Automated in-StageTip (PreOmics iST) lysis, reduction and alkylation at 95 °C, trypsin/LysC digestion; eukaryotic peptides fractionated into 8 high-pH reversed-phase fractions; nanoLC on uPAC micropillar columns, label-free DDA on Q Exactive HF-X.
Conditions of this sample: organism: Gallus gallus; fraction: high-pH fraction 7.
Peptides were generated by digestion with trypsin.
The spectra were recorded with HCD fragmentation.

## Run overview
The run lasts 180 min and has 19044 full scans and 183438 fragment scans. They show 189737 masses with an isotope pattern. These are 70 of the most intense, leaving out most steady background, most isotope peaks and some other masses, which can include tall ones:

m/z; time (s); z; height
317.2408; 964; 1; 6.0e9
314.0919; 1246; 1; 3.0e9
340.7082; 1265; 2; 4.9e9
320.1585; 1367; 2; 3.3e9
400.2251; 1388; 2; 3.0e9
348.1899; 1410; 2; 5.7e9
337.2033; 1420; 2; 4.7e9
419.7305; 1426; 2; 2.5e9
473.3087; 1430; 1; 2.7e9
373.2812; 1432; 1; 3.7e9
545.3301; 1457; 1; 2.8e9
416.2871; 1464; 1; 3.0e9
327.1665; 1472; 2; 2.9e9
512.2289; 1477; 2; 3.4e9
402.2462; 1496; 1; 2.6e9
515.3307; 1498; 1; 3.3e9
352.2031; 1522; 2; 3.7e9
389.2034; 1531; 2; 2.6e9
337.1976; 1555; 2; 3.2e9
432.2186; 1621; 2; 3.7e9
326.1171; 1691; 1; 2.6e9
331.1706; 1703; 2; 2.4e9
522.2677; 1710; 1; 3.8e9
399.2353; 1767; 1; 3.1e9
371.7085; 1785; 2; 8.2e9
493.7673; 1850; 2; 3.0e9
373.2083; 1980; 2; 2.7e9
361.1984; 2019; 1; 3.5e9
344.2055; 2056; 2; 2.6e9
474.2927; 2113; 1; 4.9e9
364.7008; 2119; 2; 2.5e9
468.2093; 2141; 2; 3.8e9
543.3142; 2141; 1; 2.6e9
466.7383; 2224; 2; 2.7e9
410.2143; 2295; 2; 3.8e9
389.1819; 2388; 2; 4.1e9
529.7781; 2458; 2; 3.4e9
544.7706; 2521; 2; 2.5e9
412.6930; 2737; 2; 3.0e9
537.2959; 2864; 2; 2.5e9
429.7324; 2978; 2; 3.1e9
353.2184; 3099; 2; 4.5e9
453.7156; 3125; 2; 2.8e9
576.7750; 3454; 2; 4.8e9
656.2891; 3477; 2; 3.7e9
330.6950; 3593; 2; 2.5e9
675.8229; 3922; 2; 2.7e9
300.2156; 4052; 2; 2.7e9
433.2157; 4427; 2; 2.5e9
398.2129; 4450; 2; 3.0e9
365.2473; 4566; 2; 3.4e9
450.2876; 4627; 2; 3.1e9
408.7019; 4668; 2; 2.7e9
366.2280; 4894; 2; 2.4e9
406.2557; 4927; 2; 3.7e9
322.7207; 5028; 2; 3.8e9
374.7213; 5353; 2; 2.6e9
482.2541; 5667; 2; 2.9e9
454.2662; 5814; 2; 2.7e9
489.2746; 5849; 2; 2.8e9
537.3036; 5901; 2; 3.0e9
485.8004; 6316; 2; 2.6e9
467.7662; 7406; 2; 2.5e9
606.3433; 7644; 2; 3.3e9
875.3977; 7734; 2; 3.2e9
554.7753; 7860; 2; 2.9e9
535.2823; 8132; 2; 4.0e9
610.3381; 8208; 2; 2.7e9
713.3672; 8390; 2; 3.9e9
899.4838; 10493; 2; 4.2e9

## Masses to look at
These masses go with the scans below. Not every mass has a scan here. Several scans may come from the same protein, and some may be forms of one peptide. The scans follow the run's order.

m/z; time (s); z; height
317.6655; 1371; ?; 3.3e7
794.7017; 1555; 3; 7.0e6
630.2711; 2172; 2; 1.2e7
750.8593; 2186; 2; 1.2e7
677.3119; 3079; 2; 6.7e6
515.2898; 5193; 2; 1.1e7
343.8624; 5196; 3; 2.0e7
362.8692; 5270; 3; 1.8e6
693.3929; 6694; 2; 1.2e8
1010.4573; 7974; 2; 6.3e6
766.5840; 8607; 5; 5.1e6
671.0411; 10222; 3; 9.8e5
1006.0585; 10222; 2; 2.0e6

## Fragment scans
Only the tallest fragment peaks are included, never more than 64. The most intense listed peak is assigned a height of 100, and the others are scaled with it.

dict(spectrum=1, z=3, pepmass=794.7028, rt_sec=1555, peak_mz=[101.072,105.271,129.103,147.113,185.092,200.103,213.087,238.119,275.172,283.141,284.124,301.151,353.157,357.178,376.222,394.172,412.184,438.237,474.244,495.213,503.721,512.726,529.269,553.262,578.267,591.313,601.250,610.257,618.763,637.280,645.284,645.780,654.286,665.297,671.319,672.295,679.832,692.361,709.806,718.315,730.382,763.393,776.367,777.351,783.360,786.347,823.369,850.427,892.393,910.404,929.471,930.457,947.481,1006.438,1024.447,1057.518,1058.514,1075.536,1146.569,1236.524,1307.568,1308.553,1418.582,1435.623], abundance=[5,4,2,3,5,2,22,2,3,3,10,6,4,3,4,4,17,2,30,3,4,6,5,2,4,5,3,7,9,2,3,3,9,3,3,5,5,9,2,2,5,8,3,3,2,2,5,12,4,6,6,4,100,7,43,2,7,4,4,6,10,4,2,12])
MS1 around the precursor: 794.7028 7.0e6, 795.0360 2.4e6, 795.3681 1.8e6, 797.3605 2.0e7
Assigned peaks: 147.113 y(1) | 275.172 y(2) | 376.222 y(3) | 591.313 y(5) | 692.361 y(6) | 763.393 y(7) | 850.427 y(8) | 947.481 y(9) | 474.244 y(9)++ | 1075.536 y(10) | 1146.569 y(11) | 679.832 y(13)++ | 353.157 b(4) | 578.267 b(6) | 665.297 b(7) | 823.369 b(9) | 910.404 b(10) | 1024.447 b(11) | 512.726 b(11)++ | 1236.524 b(13) | 618.763 b(13)++ | 1307.568 b(14) | 654.286 b(14)++ | 1435.623 b(15) | 718.315 b(15)++ | 129.103 y(1)-H2O | 929.471 y(9)-H2O | 930.457 y(9)-NH3 | 1058.514 y(10)-NH3 | 529.269 y(10)-H2O++ | 671.319 y(13)-NH3++ | 892.393 b(10)-H2O | 1006.438 b(11)-H2O | 503.721 b(11)-H2O++ | 610.257 b(13)-NH3++ | 645.284 b(14)-H2O++ | 1418.582 b(15)-NH3 | 709.806 b(15)-NH3++ | 185.092 PS internal | 200.103 AQ internal | 213.087 PD internal | 284.124 PDA internal | 357.178 PSAT internal | 412.184 PDAQ internal | 101.072 imm(Q) | 645.780 b(14)-H2O++ isotope
Putative peptide: ASGHPQSGTSNPDAQPSATSQTQK
Conf.: 0.99

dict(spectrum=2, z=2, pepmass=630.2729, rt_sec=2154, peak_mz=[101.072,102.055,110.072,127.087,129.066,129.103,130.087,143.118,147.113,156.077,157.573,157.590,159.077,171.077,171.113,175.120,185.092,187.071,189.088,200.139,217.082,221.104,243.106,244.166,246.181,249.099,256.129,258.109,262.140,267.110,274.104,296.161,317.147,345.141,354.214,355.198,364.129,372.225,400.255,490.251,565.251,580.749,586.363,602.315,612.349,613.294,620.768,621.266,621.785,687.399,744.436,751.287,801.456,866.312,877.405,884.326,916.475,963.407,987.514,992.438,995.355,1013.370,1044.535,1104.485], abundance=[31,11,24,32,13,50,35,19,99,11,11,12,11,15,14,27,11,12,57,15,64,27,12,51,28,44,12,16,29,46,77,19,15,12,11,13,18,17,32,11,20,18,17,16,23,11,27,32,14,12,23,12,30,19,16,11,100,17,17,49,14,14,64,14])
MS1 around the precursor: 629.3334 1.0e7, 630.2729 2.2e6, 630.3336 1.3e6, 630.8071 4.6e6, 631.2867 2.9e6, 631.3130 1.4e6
Assigned peaks: 147.113 y(1) | 246.181 y(2) | 490.251 y(4) | 877.405 y(7) | 992.438 y(8) | 565.251 y(9)++ | 267.110 b(2) | 884.326 b(7) | 1013.370 b(8) | 129.103 y(1)-H2O | 130.087 y(1)-NH3 | 249.099 b(2)-H2O | 364.129 b(3)-H2O | 751.287 b(6)-H2O | 866.312 b(7)-H2O | 995.355 b(8)-H2O | 102.055 a(1) | 620.768 precursor-H2O++ | 621.266 precursor-NH3++ | 110.072 imm(H)
Putative peptide: EHDC(cam)NLDEVK via the M+1 peak
Conf.: 0.99

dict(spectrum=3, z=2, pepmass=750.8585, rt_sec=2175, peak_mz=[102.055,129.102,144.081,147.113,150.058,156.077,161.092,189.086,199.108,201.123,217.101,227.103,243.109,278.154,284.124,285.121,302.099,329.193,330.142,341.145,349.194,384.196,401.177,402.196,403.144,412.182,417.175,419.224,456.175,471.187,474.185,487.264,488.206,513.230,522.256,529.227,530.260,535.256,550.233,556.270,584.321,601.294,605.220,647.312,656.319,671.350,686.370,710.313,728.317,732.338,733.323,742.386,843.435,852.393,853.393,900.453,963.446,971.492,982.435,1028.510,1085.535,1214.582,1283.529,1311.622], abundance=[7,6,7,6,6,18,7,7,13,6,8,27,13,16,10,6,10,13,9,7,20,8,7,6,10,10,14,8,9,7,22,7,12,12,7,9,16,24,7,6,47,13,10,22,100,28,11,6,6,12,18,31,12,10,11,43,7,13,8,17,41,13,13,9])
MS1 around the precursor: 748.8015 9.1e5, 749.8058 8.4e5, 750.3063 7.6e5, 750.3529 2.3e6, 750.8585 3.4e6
Assigned peaks: 487.264 y(5) | 584.321 y(6) | 671.350 y(7) | 742.386 y(8) | 843.435 y(9) | 900.453 y(10) | 971.492 y(11) | 1028.510 y(12) | 1085.535 y(13) | 1214.582 y(14) | 1311.622 y(15) | 656.319 y(15)++ | 189.086 b(2) | 529.227 b(6) | 647.312 y(15)-H2O++ | 161.092 a(2) | 199.108 PE-CO internal | 227.103 PE internal | 243.109 GGAG internal | 284.124 PEG internal | 341.145 PEGG internal | 412.182 PEGGA internal | 102.055 imm(E)
Putative peptide: TSPEGGAGTASPPGGTR via the M+1 peak
Conf.: 0.99

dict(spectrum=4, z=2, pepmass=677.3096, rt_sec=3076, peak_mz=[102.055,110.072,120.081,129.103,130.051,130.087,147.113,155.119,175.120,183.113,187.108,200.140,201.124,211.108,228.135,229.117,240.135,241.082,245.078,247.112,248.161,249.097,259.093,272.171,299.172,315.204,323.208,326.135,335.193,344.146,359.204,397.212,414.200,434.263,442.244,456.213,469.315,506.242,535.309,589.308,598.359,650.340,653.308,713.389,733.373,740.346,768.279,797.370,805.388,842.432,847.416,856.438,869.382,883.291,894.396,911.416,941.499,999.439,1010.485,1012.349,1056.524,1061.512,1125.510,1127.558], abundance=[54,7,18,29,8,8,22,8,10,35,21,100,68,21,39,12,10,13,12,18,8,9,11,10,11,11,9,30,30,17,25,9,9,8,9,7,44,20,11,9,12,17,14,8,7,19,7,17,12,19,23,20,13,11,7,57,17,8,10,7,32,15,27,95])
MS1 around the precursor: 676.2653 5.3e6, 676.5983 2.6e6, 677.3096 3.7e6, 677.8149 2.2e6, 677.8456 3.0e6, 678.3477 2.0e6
Assigned peaks: 147.113 y(1) | 248.161 y(2) | 335.193 y(3) | 434.263 y(4) | 535.309 y(5) | 650.340 y(6) | 797.370 y(7) | 911.416 y(8) | 456.213 y(8)++ | 1010.485 y(9) | 1125.510 y(10) | 229.117 b(2) | 344.146 b(3) | 129.103 y(1)-H2O | 130.087 y(1)-NH3 | 733.373 y(7)-CH4SO | 847.416 y(8)-CH4SO | 894.396 y(8)-NH3 | 1061.512 y(10)-CH4SO | 211.108 b(2)-H2O | 326.135 b(3)-H2O | 102.055 a(1) | 201.124 a(2)
Putative peptide: EVDVNM(ox)DTVSTK
Conf.: 0.90
Likely interfering peptide: QHC(cam)TEEDEEESFM(ox)SPR [z=3] - 175.120 y(1) | 272.171 y(2) | 359.204 y(3) | 506.242 y(4) | 653.308 y(5) | 740.346 y(6) | 869.382 y(7)

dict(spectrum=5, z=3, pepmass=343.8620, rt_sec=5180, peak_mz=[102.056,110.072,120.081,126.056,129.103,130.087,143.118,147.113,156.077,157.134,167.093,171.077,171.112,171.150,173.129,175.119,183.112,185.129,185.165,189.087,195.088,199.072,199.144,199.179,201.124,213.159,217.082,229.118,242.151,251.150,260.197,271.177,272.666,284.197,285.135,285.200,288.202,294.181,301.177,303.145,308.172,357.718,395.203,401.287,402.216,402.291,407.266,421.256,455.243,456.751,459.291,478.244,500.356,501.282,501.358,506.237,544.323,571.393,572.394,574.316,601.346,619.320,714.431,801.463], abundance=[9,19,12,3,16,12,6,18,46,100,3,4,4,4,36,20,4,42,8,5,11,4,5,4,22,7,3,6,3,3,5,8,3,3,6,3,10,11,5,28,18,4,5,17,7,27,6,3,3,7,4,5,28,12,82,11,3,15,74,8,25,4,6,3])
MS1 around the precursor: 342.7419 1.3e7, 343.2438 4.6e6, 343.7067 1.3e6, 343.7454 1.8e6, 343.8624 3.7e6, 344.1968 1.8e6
Assigned peaks: 147.113 y(1) | 294.181 y(2) | 407.266 y(3) | 544.323 y(4) | 272.666 y(4)++ | 601.346 y(5) | 301.177 y(5)++ | 714.431 y(6) | 357.718 y(6)++ | 801.463 y(7) | 229.118 b(2) | 129.103 y(1)-H2O | 130.087 y(1)-NH3 | 456.751 y(8)-H2O++ | 201.124 a(2) | 102.056 imm(E) | 110.072 imm(H) | 120.081 imm(F)
Putative peptide: VESLGHIFK
Conf.: 0.99

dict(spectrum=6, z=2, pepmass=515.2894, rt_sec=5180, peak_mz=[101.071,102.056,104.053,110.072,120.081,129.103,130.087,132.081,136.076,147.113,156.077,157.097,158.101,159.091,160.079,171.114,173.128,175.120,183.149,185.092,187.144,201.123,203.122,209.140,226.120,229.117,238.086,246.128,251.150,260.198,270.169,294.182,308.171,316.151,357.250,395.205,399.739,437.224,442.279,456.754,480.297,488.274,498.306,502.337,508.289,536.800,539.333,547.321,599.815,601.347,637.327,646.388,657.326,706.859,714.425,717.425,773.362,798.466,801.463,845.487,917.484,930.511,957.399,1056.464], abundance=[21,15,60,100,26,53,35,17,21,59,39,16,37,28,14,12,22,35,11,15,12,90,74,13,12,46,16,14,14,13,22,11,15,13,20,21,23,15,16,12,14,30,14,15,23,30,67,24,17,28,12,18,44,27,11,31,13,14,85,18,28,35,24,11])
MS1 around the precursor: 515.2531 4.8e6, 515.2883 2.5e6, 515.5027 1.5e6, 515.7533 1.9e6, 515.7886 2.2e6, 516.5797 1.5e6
The same neutral mass as scan 5, at another charge and at about the same time. Recurring here: that scan's b(2), y(1), y(2), y(5), y(6) and y(7).
Assigned peaks: 147.113 y(1) | 294.182 y(2) | 601.347 y(5) | 714.425 y(6) | 801.463 y(7) | 930.511 y(8) | 229.117 b(2) | 316.151 b(3) | 129.103 y(1)-H2O | 130.087 y(1)-NH3 | 456.754 y(8)-H2O++ | 201.123 a(2) | 308.171 LGH internal | 395.205 SLGH internal | 102.056 imm(E) | 110.072 imm(H) | 120.081 imm(F)
Putative peptide: VESLGHIFK
Conf.: 0.99

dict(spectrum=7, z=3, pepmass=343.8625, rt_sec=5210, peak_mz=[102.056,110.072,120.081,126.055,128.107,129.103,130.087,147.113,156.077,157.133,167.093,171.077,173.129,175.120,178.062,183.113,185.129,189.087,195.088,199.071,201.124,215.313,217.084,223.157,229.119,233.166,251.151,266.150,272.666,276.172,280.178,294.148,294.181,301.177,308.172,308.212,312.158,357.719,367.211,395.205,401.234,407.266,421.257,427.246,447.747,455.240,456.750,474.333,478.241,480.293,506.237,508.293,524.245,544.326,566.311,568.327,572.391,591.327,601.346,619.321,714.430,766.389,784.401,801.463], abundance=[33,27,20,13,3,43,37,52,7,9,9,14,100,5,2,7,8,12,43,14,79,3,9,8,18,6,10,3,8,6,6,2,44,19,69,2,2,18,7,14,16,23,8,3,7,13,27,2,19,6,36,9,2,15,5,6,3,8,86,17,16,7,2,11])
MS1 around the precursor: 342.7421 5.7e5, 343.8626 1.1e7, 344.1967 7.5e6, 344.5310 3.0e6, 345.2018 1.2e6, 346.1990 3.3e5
Same neutral mass as scan 6, at another charge. Shared peaks include that scan's b(2), y(1), y(2), y(5), y(6) and y(7).
Assigned peaks: 147.113 y(1) | 294.181 y(2) | 407.266 y(3) | 544.326 y(4) | 272.666 y(4)++ | 601.346 y(5) | 301.177 y(5)++ | 714.430 y(6) | 357.719 y(6)++ | 801.463 y(7) | 401.234 y(7)++ | 229.119 b(2) | 312.158 b(6)++ | 129.103 y(1)-H2O | 130.087 y(1)-NH3 | 276.172 y(2)-H2O | 456.750 y(8)-H2O++ | 201.124 a(2) | 167.093 GH-CO internal | 189.087 ES-CO internal | 195.088 GH internal | 199.071 ES-H2O internal | 217.084 ES internal | 223.157 HI-CO internal | 251.151 HI internal | 308.172 LGH internal | 395.205 SLGH internal | 421.257 LGHI internal | 455.240 GHIF internal | 102.056 imm(E) | 110.072 imm(H) | 120.081 imm(F)
Putative peptide: VESLGHIFK
Conf.: 0.99

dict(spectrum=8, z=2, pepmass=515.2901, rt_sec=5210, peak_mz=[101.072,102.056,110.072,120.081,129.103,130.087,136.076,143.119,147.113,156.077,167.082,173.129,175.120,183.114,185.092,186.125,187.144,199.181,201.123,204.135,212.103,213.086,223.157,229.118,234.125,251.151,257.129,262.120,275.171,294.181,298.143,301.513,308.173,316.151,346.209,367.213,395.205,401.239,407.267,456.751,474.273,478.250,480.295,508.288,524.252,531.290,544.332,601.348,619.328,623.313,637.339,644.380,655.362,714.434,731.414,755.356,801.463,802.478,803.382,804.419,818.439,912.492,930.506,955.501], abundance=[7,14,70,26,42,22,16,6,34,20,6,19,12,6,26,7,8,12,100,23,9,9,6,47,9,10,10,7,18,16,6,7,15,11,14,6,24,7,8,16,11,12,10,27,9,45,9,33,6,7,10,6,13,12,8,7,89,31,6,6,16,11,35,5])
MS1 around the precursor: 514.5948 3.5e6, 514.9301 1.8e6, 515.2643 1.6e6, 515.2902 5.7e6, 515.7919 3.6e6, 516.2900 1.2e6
Same neutral mass as scan 7, at another charge and at about the same time. Recurring here: that scan's y(1), y(2), y(3), y(4), y(5), y(6), y(7) and y(7)++.
Assigned peaks: 147.113 y(1) | 294.181 y(2) | 407.267 y(3) | 544.332 y(4) | 601.348 y(5) | 714.434 y(6) | 801.463 y(7) | 401.239 y(7)++ | 930.506 y(8) | 229.118 b(2) | 316.151 b(3) | 623.313 b(6) | 129.103 y(1)-H2O | 130.087 y(1)-NH3 | 912.492 y(8)-H2O | 456.751 y(8)-H2O++ | 298.143 b(3)-H2O | 201.123 a(2) | 223.157 HI-CO internal | 251.151 HI internal | 308.173 LGH internal | 395.205 SLGH internal | 102.056 imm(E) | 110.072 imm(H) | 120.081 imm(F)
Putative peptide: VESLGHIFK
Conf.: 0.99
Likely interfering peptide: DPNFIHSSIGGAAAGK [z=3] - 204.135 y(2) | 213.086 b(2) | 275.171 y(3) | 346.209 y(4) | 531.290 y(7) | 818.439 y(10) | 955.501 y(11)

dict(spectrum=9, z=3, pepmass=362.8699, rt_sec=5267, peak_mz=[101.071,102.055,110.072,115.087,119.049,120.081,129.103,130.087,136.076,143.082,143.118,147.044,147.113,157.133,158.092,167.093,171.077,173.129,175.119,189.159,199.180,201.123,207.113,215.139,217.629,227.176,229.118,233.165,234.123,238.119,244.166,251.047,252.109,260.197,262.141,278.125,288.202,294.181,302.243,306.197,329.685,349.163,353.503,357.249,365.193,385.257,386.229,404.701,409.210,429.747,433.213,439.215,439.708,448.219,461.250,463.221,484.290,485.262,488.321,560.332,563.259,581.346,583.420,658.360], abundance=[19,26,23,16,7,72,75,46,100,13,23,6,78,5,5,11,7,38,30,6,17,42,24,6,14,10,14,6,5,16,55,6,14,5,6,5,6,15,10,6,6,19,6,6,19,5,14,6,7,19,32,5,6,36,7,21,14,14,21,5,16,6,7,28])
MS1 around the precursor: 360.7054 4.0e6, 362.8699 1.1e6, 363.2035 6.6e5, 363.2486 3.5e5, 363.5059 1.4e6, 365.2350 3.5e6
Relative to scan 7, the neutral mass is about 57.02 Da heavier. The peaks in common include that scan's b(2), y(1) and y(2). Shifted by that mass, divided by the ion's charge: scan 7's y(5) to 658.360, y(5)++ to 329.685, y(6)++ to 386.229, y(7)++ to 429.747.
Assigned peaks: 147.113 y(1) | 294.181 y(2) | 658.360 y(5) | 329.685 y(5)++ | 386.229 y(6)++ | 429.747 y(7)++ | 229.118 b(2) | 129.103 y(1)-H2O | 130.087 y(1)-NH3 | 485.262 y(8)-H2O++ | 201.123 a(2) | 365.193 LGH(cam) internal | 102.055 imm(E) | 110.072 imm(H) | 120.081 imm(F)
Putative peptide: VESLGH(cam)IFK
Conf.: 0.70

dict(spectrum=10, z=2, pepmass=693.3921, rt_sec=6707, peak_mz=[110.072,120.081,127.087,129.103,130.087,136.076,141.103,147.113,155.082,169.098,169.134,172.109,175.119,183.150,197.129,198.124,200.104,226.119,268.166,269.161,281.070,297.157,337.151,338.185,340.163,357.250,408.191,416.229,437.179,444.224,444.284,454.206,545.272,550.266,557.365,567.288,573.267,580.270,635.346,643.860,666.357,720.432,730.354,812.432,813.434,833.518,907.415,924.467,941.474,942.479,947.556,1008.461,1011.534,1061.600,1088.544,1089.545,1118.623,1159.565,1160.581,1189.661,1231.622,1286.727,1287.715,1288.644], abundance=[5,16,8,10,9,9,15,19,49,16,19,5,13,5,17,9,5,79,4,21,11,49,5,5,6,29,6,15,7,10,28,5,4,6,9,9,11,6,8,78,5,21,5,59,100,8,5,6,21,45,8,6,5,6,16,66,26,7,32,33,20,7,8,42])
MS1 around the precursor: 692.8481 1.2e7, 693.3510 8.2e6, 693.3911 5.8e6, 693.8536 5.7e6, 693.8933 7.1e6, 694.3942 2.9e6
Assigned peaks: 147.113 y(1) | 357.250 y(3) | 444.284 y(4) | 557.365 y(5) | 720.432 y(6) | 833.518 y(7) | 947.556 y(8) | 1061.600 y(9) | 1118.623 y(10) | 1189.661 y(11) | 643.860 y(12)++ | 197.129 b(2) | 268.166 b(3) | 666.357 b(7) | 129.103 y(1)-H2O | 130.087 y(1)-NH3 | 635.346 y(12)-NH3++ | 1011.534 b(10)-H2O | 169.134 a(2) | 226.119 PAG internal | 340.163 PAGN internal | 454.206 PAGNN internal | 567.288 PAGNNI internal | 136.076 imm(Y)
Putative peptide: VPAGNNIYISPLK
Conf.: 0.99

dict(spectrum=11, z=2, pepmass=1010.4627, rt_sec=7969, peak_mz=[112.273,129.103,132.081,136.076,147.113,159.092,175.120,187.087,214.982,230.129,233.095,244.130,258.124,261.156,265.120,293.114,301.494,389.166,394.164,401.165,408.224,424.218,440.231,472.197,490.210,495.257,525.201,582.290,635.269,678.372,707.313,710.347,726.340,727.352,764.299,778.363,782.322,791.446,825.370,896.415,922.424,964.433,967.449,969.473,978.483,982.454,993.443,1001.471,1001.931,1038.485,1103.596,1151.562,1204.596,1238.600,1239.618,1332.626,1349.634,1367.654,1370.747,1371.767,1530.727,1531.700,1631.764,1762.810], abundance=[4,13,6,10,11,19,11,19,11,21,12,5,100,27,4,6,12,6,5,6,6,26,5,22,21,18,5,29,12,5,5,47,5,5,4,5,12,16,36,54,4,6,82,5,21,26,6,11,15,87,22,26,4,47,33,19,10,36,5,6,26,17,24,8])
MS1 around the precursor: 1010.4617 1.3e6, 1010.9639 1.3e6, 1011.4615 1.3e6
Assigned peaks: 147.113 y(1) | 261.156 y(2) | 424.218 y(3) | 495.257 y(4) | 582.290 y(5) | 710.347 y(7) | 825.370 y(8) | 896.415 y(9) | 967.449 y(10) | 1038.485 y(11) | 1151.562 y(12) | 1238.600 y(13) | 1367.654 y(14) | 1530.727 y(15) | 1631.764 y(16) | 1762.810 y(17) | 258.124 b(2) | 389.166 b(3) | 490.210 b(4) | 782.322 b(6) | 129.103 y(1)-H2O | 244.130 y(2)-NH3 | 1349.634 y(14)-H2O | 472.197 b(4)-H2O | 635.269 b(5)-H2O | 764.299 b(6)-H2O | 964.433 b(8)-H2O | 230.129 a(2) | 1001.471 precursor-H2O++ | 1001.931 precursor-NH3++ | 233.095 MT internal | 265.120 TY internal | 293.114 YE internal | 394.164 TYE internal | 525.201 MTYE internal | 136.076 imm(Y) | 159.092 imm(W)
Putative peptide: AWMTYESLAAADGASAYNK
Conf.: 0.99

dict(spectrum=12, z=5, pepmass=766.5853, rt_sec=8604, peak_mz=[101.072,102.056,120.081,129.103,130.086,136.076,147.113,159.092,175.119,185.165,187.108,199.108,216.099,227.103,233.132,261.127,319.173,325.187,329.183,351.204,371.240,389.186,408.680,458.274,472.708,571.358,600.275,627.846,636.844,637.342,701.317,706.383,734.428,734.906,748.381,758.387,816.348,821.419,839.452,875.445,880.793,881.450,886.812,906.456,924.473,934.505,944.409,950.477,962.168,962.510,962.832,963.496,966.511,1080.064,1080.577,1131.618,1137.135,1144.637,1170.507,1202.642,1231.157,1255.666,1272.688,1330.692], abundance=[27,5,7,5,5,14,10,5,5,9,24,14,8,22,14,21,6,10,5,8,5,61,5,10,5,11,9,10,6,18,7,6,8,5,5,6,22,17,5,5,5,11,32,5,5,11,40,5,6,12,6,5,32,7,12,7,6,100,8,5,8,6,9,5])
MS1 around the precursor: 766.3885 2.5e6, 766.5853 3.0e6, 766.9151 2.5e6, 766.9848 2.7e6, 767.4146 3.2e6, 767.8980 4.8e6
Assigned peaks: 175.119 y(1) | 371.240 y(3) | 458.274 y(4) | 571.358 y(5) | 734.428 y(6) | 966.511 y(17)++ | 1080.064 y(19)++ | 886.812 y(24)+++ | 962.168 y(26)+++ | 600.275 b(5) | 701.317 b(6) | 816.348 b(7) | 408.680 b(7)++ | 944.409 b(8) | 472.708 b(8)++ | 1170.507 b(10) | 102.056 a(1) | 325.187 NLP internal | 329.183 TLN internal | 101.072 imm(Q) | 136.076 imm(Y) | 962.510 y(26)+++ isotope
Putative peptide: EREGQTDQPEPTSTLNLPLQHNHTAADLYLSPVR via the M+1 peak
Conf.: 0.75
Next best: EREGQTDQPEPTSTLN(deam)LPLQHNHTAADLYLSPVR [0.10]
Deamidation and a 13C precursor both add about 1 Da.

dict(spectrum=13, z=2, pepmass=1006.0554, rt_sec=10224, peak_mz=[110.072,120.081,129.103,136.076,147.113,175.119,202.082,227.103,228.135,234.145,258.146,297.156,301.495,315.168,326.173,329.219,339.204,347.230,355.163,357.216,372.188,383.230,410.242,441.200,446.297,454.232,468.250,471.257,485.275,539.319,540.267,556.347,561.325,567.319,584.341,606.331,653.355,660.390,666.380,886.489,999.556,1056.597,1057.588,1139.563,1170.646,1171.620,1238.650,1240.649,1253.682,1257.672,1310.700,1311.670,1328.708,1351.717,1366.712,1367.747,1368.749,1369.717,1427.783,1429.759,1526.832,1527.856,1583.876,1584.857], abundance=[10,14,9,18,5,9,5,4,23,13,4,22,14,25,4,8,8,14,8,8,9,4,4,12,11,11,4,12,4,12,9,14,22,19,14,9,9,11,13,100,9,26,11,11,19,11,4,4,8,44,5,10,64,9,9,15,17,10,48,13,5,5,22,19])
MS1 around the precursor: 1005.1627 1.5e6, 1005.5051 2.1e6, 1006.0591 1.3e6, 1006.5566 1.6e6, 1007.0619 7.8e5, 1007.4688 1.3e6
Assigned peaks: 147.113 y(1) | 234.145 y(2) | 347.230 y(3) | 446.297 y(4) | 561.325 y(5) | 660.390 y(6) | 886.489 y(8) | 1056.597 y(10) | 1170.646 y(11) | 1257.672 y(12) | 1328.708 y(13) | 1427.783 y(14) | 1526.832 y(15) | 1583.876 y(16) | 228.135 b(2) | 315.168 b(3) | 485.275 b(5) | 584.341 b(6) | 1351.717 b(14) | 129.103 y(1)-H2O | 329.219 y(3)-H2O | 1240.649 y(12)-NH3 | 1310.700 y(13)-H2O | 1311.670 y(13)-NH3 | 297.156 b(3)-H2O | 410.242 b(4)-H2O | 468.250 b(5)-NH3 | 567.319 b(6)-NH3 | 666.380 b(7)-NH3 | 556.347 a(6) | 202.082 NS internal | 227.103 PE internal | 258.146 SLG internal | 326.173 PEV internal | 357.216 SLGV internal | 372.188 NSLG internal | 441.200 PEVD internal | 540.267 PEVDV internal | 653.355 PEVDVL internal
Putative peptide: LNSLGVVASNGLPEVDVLSK
Conf.: 0.99

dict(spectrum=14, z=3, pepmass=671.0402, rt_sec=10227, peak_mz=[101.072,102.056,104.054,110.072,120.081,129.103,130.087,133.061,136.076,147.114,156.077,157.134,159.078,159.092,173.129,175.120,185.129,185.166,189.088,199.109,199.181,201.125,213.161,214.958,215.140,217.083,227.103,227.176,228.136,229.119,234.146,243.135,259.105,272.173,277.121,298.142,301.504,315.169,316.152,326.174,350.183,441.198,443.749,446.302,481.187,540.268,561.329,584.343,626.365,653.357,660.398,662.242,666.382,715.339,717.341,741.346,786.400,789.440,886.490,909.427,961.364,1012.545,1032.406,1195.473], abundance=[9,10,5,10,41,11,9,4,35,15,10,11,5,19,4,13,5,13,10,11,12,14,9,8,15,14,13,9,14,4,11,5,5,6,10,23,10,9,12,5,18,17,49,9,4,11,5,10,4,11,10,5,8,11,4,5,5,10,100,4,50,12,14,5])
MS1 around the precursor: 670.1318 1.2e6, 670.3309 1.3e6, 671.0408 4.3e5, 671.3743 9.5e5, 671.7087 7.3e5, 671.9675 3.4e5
The same neutral mass as scan 13, in a different charge state and at about the same time. The peaks in common include that scan's b(3), b(6), y(1), y(2), y(4), y(5), y(6) and y(8).
Assigned peaks: 147.114 y(1) | 234.146 y(2) | 446.302 y(4) | 561.329 y(5) | 660.398 y(6) | 789.440 y(7) | 886.490 y(8) | 443.749 y(8)++ | 228.136 b(2) | 315.169 b(3) | 584.343 b(6) | 1012.545 b(11) | 129.103 y(1)-H2O | 130.087 y(1)-NH3 | 215.140 y(4)-NH3++ | 298.142 b(3)-NH3 | 666.382 b(7)-NH3 | 259.105 SNG internal | 326.174 PEV internal | 441.198 PEVD internal | 540.268 PEVDV internal | 653.357 PEVDVL internal | 102.056 imm(E)
Putative peptide: LNSLGVVASNGLPEVDVLSK
Conf.: 0.99

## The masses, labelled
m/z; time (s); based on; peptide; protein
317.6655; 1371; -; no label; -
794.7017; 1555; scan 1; ASGHPQSGTSNPDAQPSATSQTQK; RB1
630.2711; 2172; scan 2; EHDC(cam)NLDEVK via the M+1 peak; RB1
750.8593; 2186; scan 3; TSPEGGAGTASPPGGTR via the M+1 peak; RB1
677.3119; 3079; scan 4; EVDVNM(ox)DTVSTK; RB1
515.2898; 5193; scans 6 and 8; VESLGHIFK; RB1
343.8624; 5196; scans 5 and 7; VESLGHIFK; RB1
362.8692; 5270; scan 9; VESLGH(cam)IFK (uncertain); RB1, if the peptide is right
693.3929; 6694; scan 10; VPAGNNIYISPLK; RB1
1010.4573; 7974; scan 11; AWMTYESLAAADGASAYNK; RB1 (or a close relative)
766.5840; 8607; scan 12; EREGQTDQPEPTSTLNLPLQHNHTAADLYLSPVR via the M+1 peak (uncertain); RB1
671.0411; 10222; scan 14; LNSLGVVASNGLPEVDVLSK; RB1
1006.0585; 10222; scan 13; LNSLGVVASNGLPEVDVLSK; RB1

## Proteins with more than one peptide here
- Scans 1, 2, 3, 4, 5, 6, 7, 8, 10, 11, 12, 13 and 14: 9 peptides of Retinoblastoma-associated protein (RB1, Q90600). These scans cover residues 17-33, 58-76, 120-131, 270-279, 290-309, 409-417, 570-603, 609-632 and 791-803 of its 921 residues. 1 of the peptides could also come from a close relative. Scan 9 may belong here too.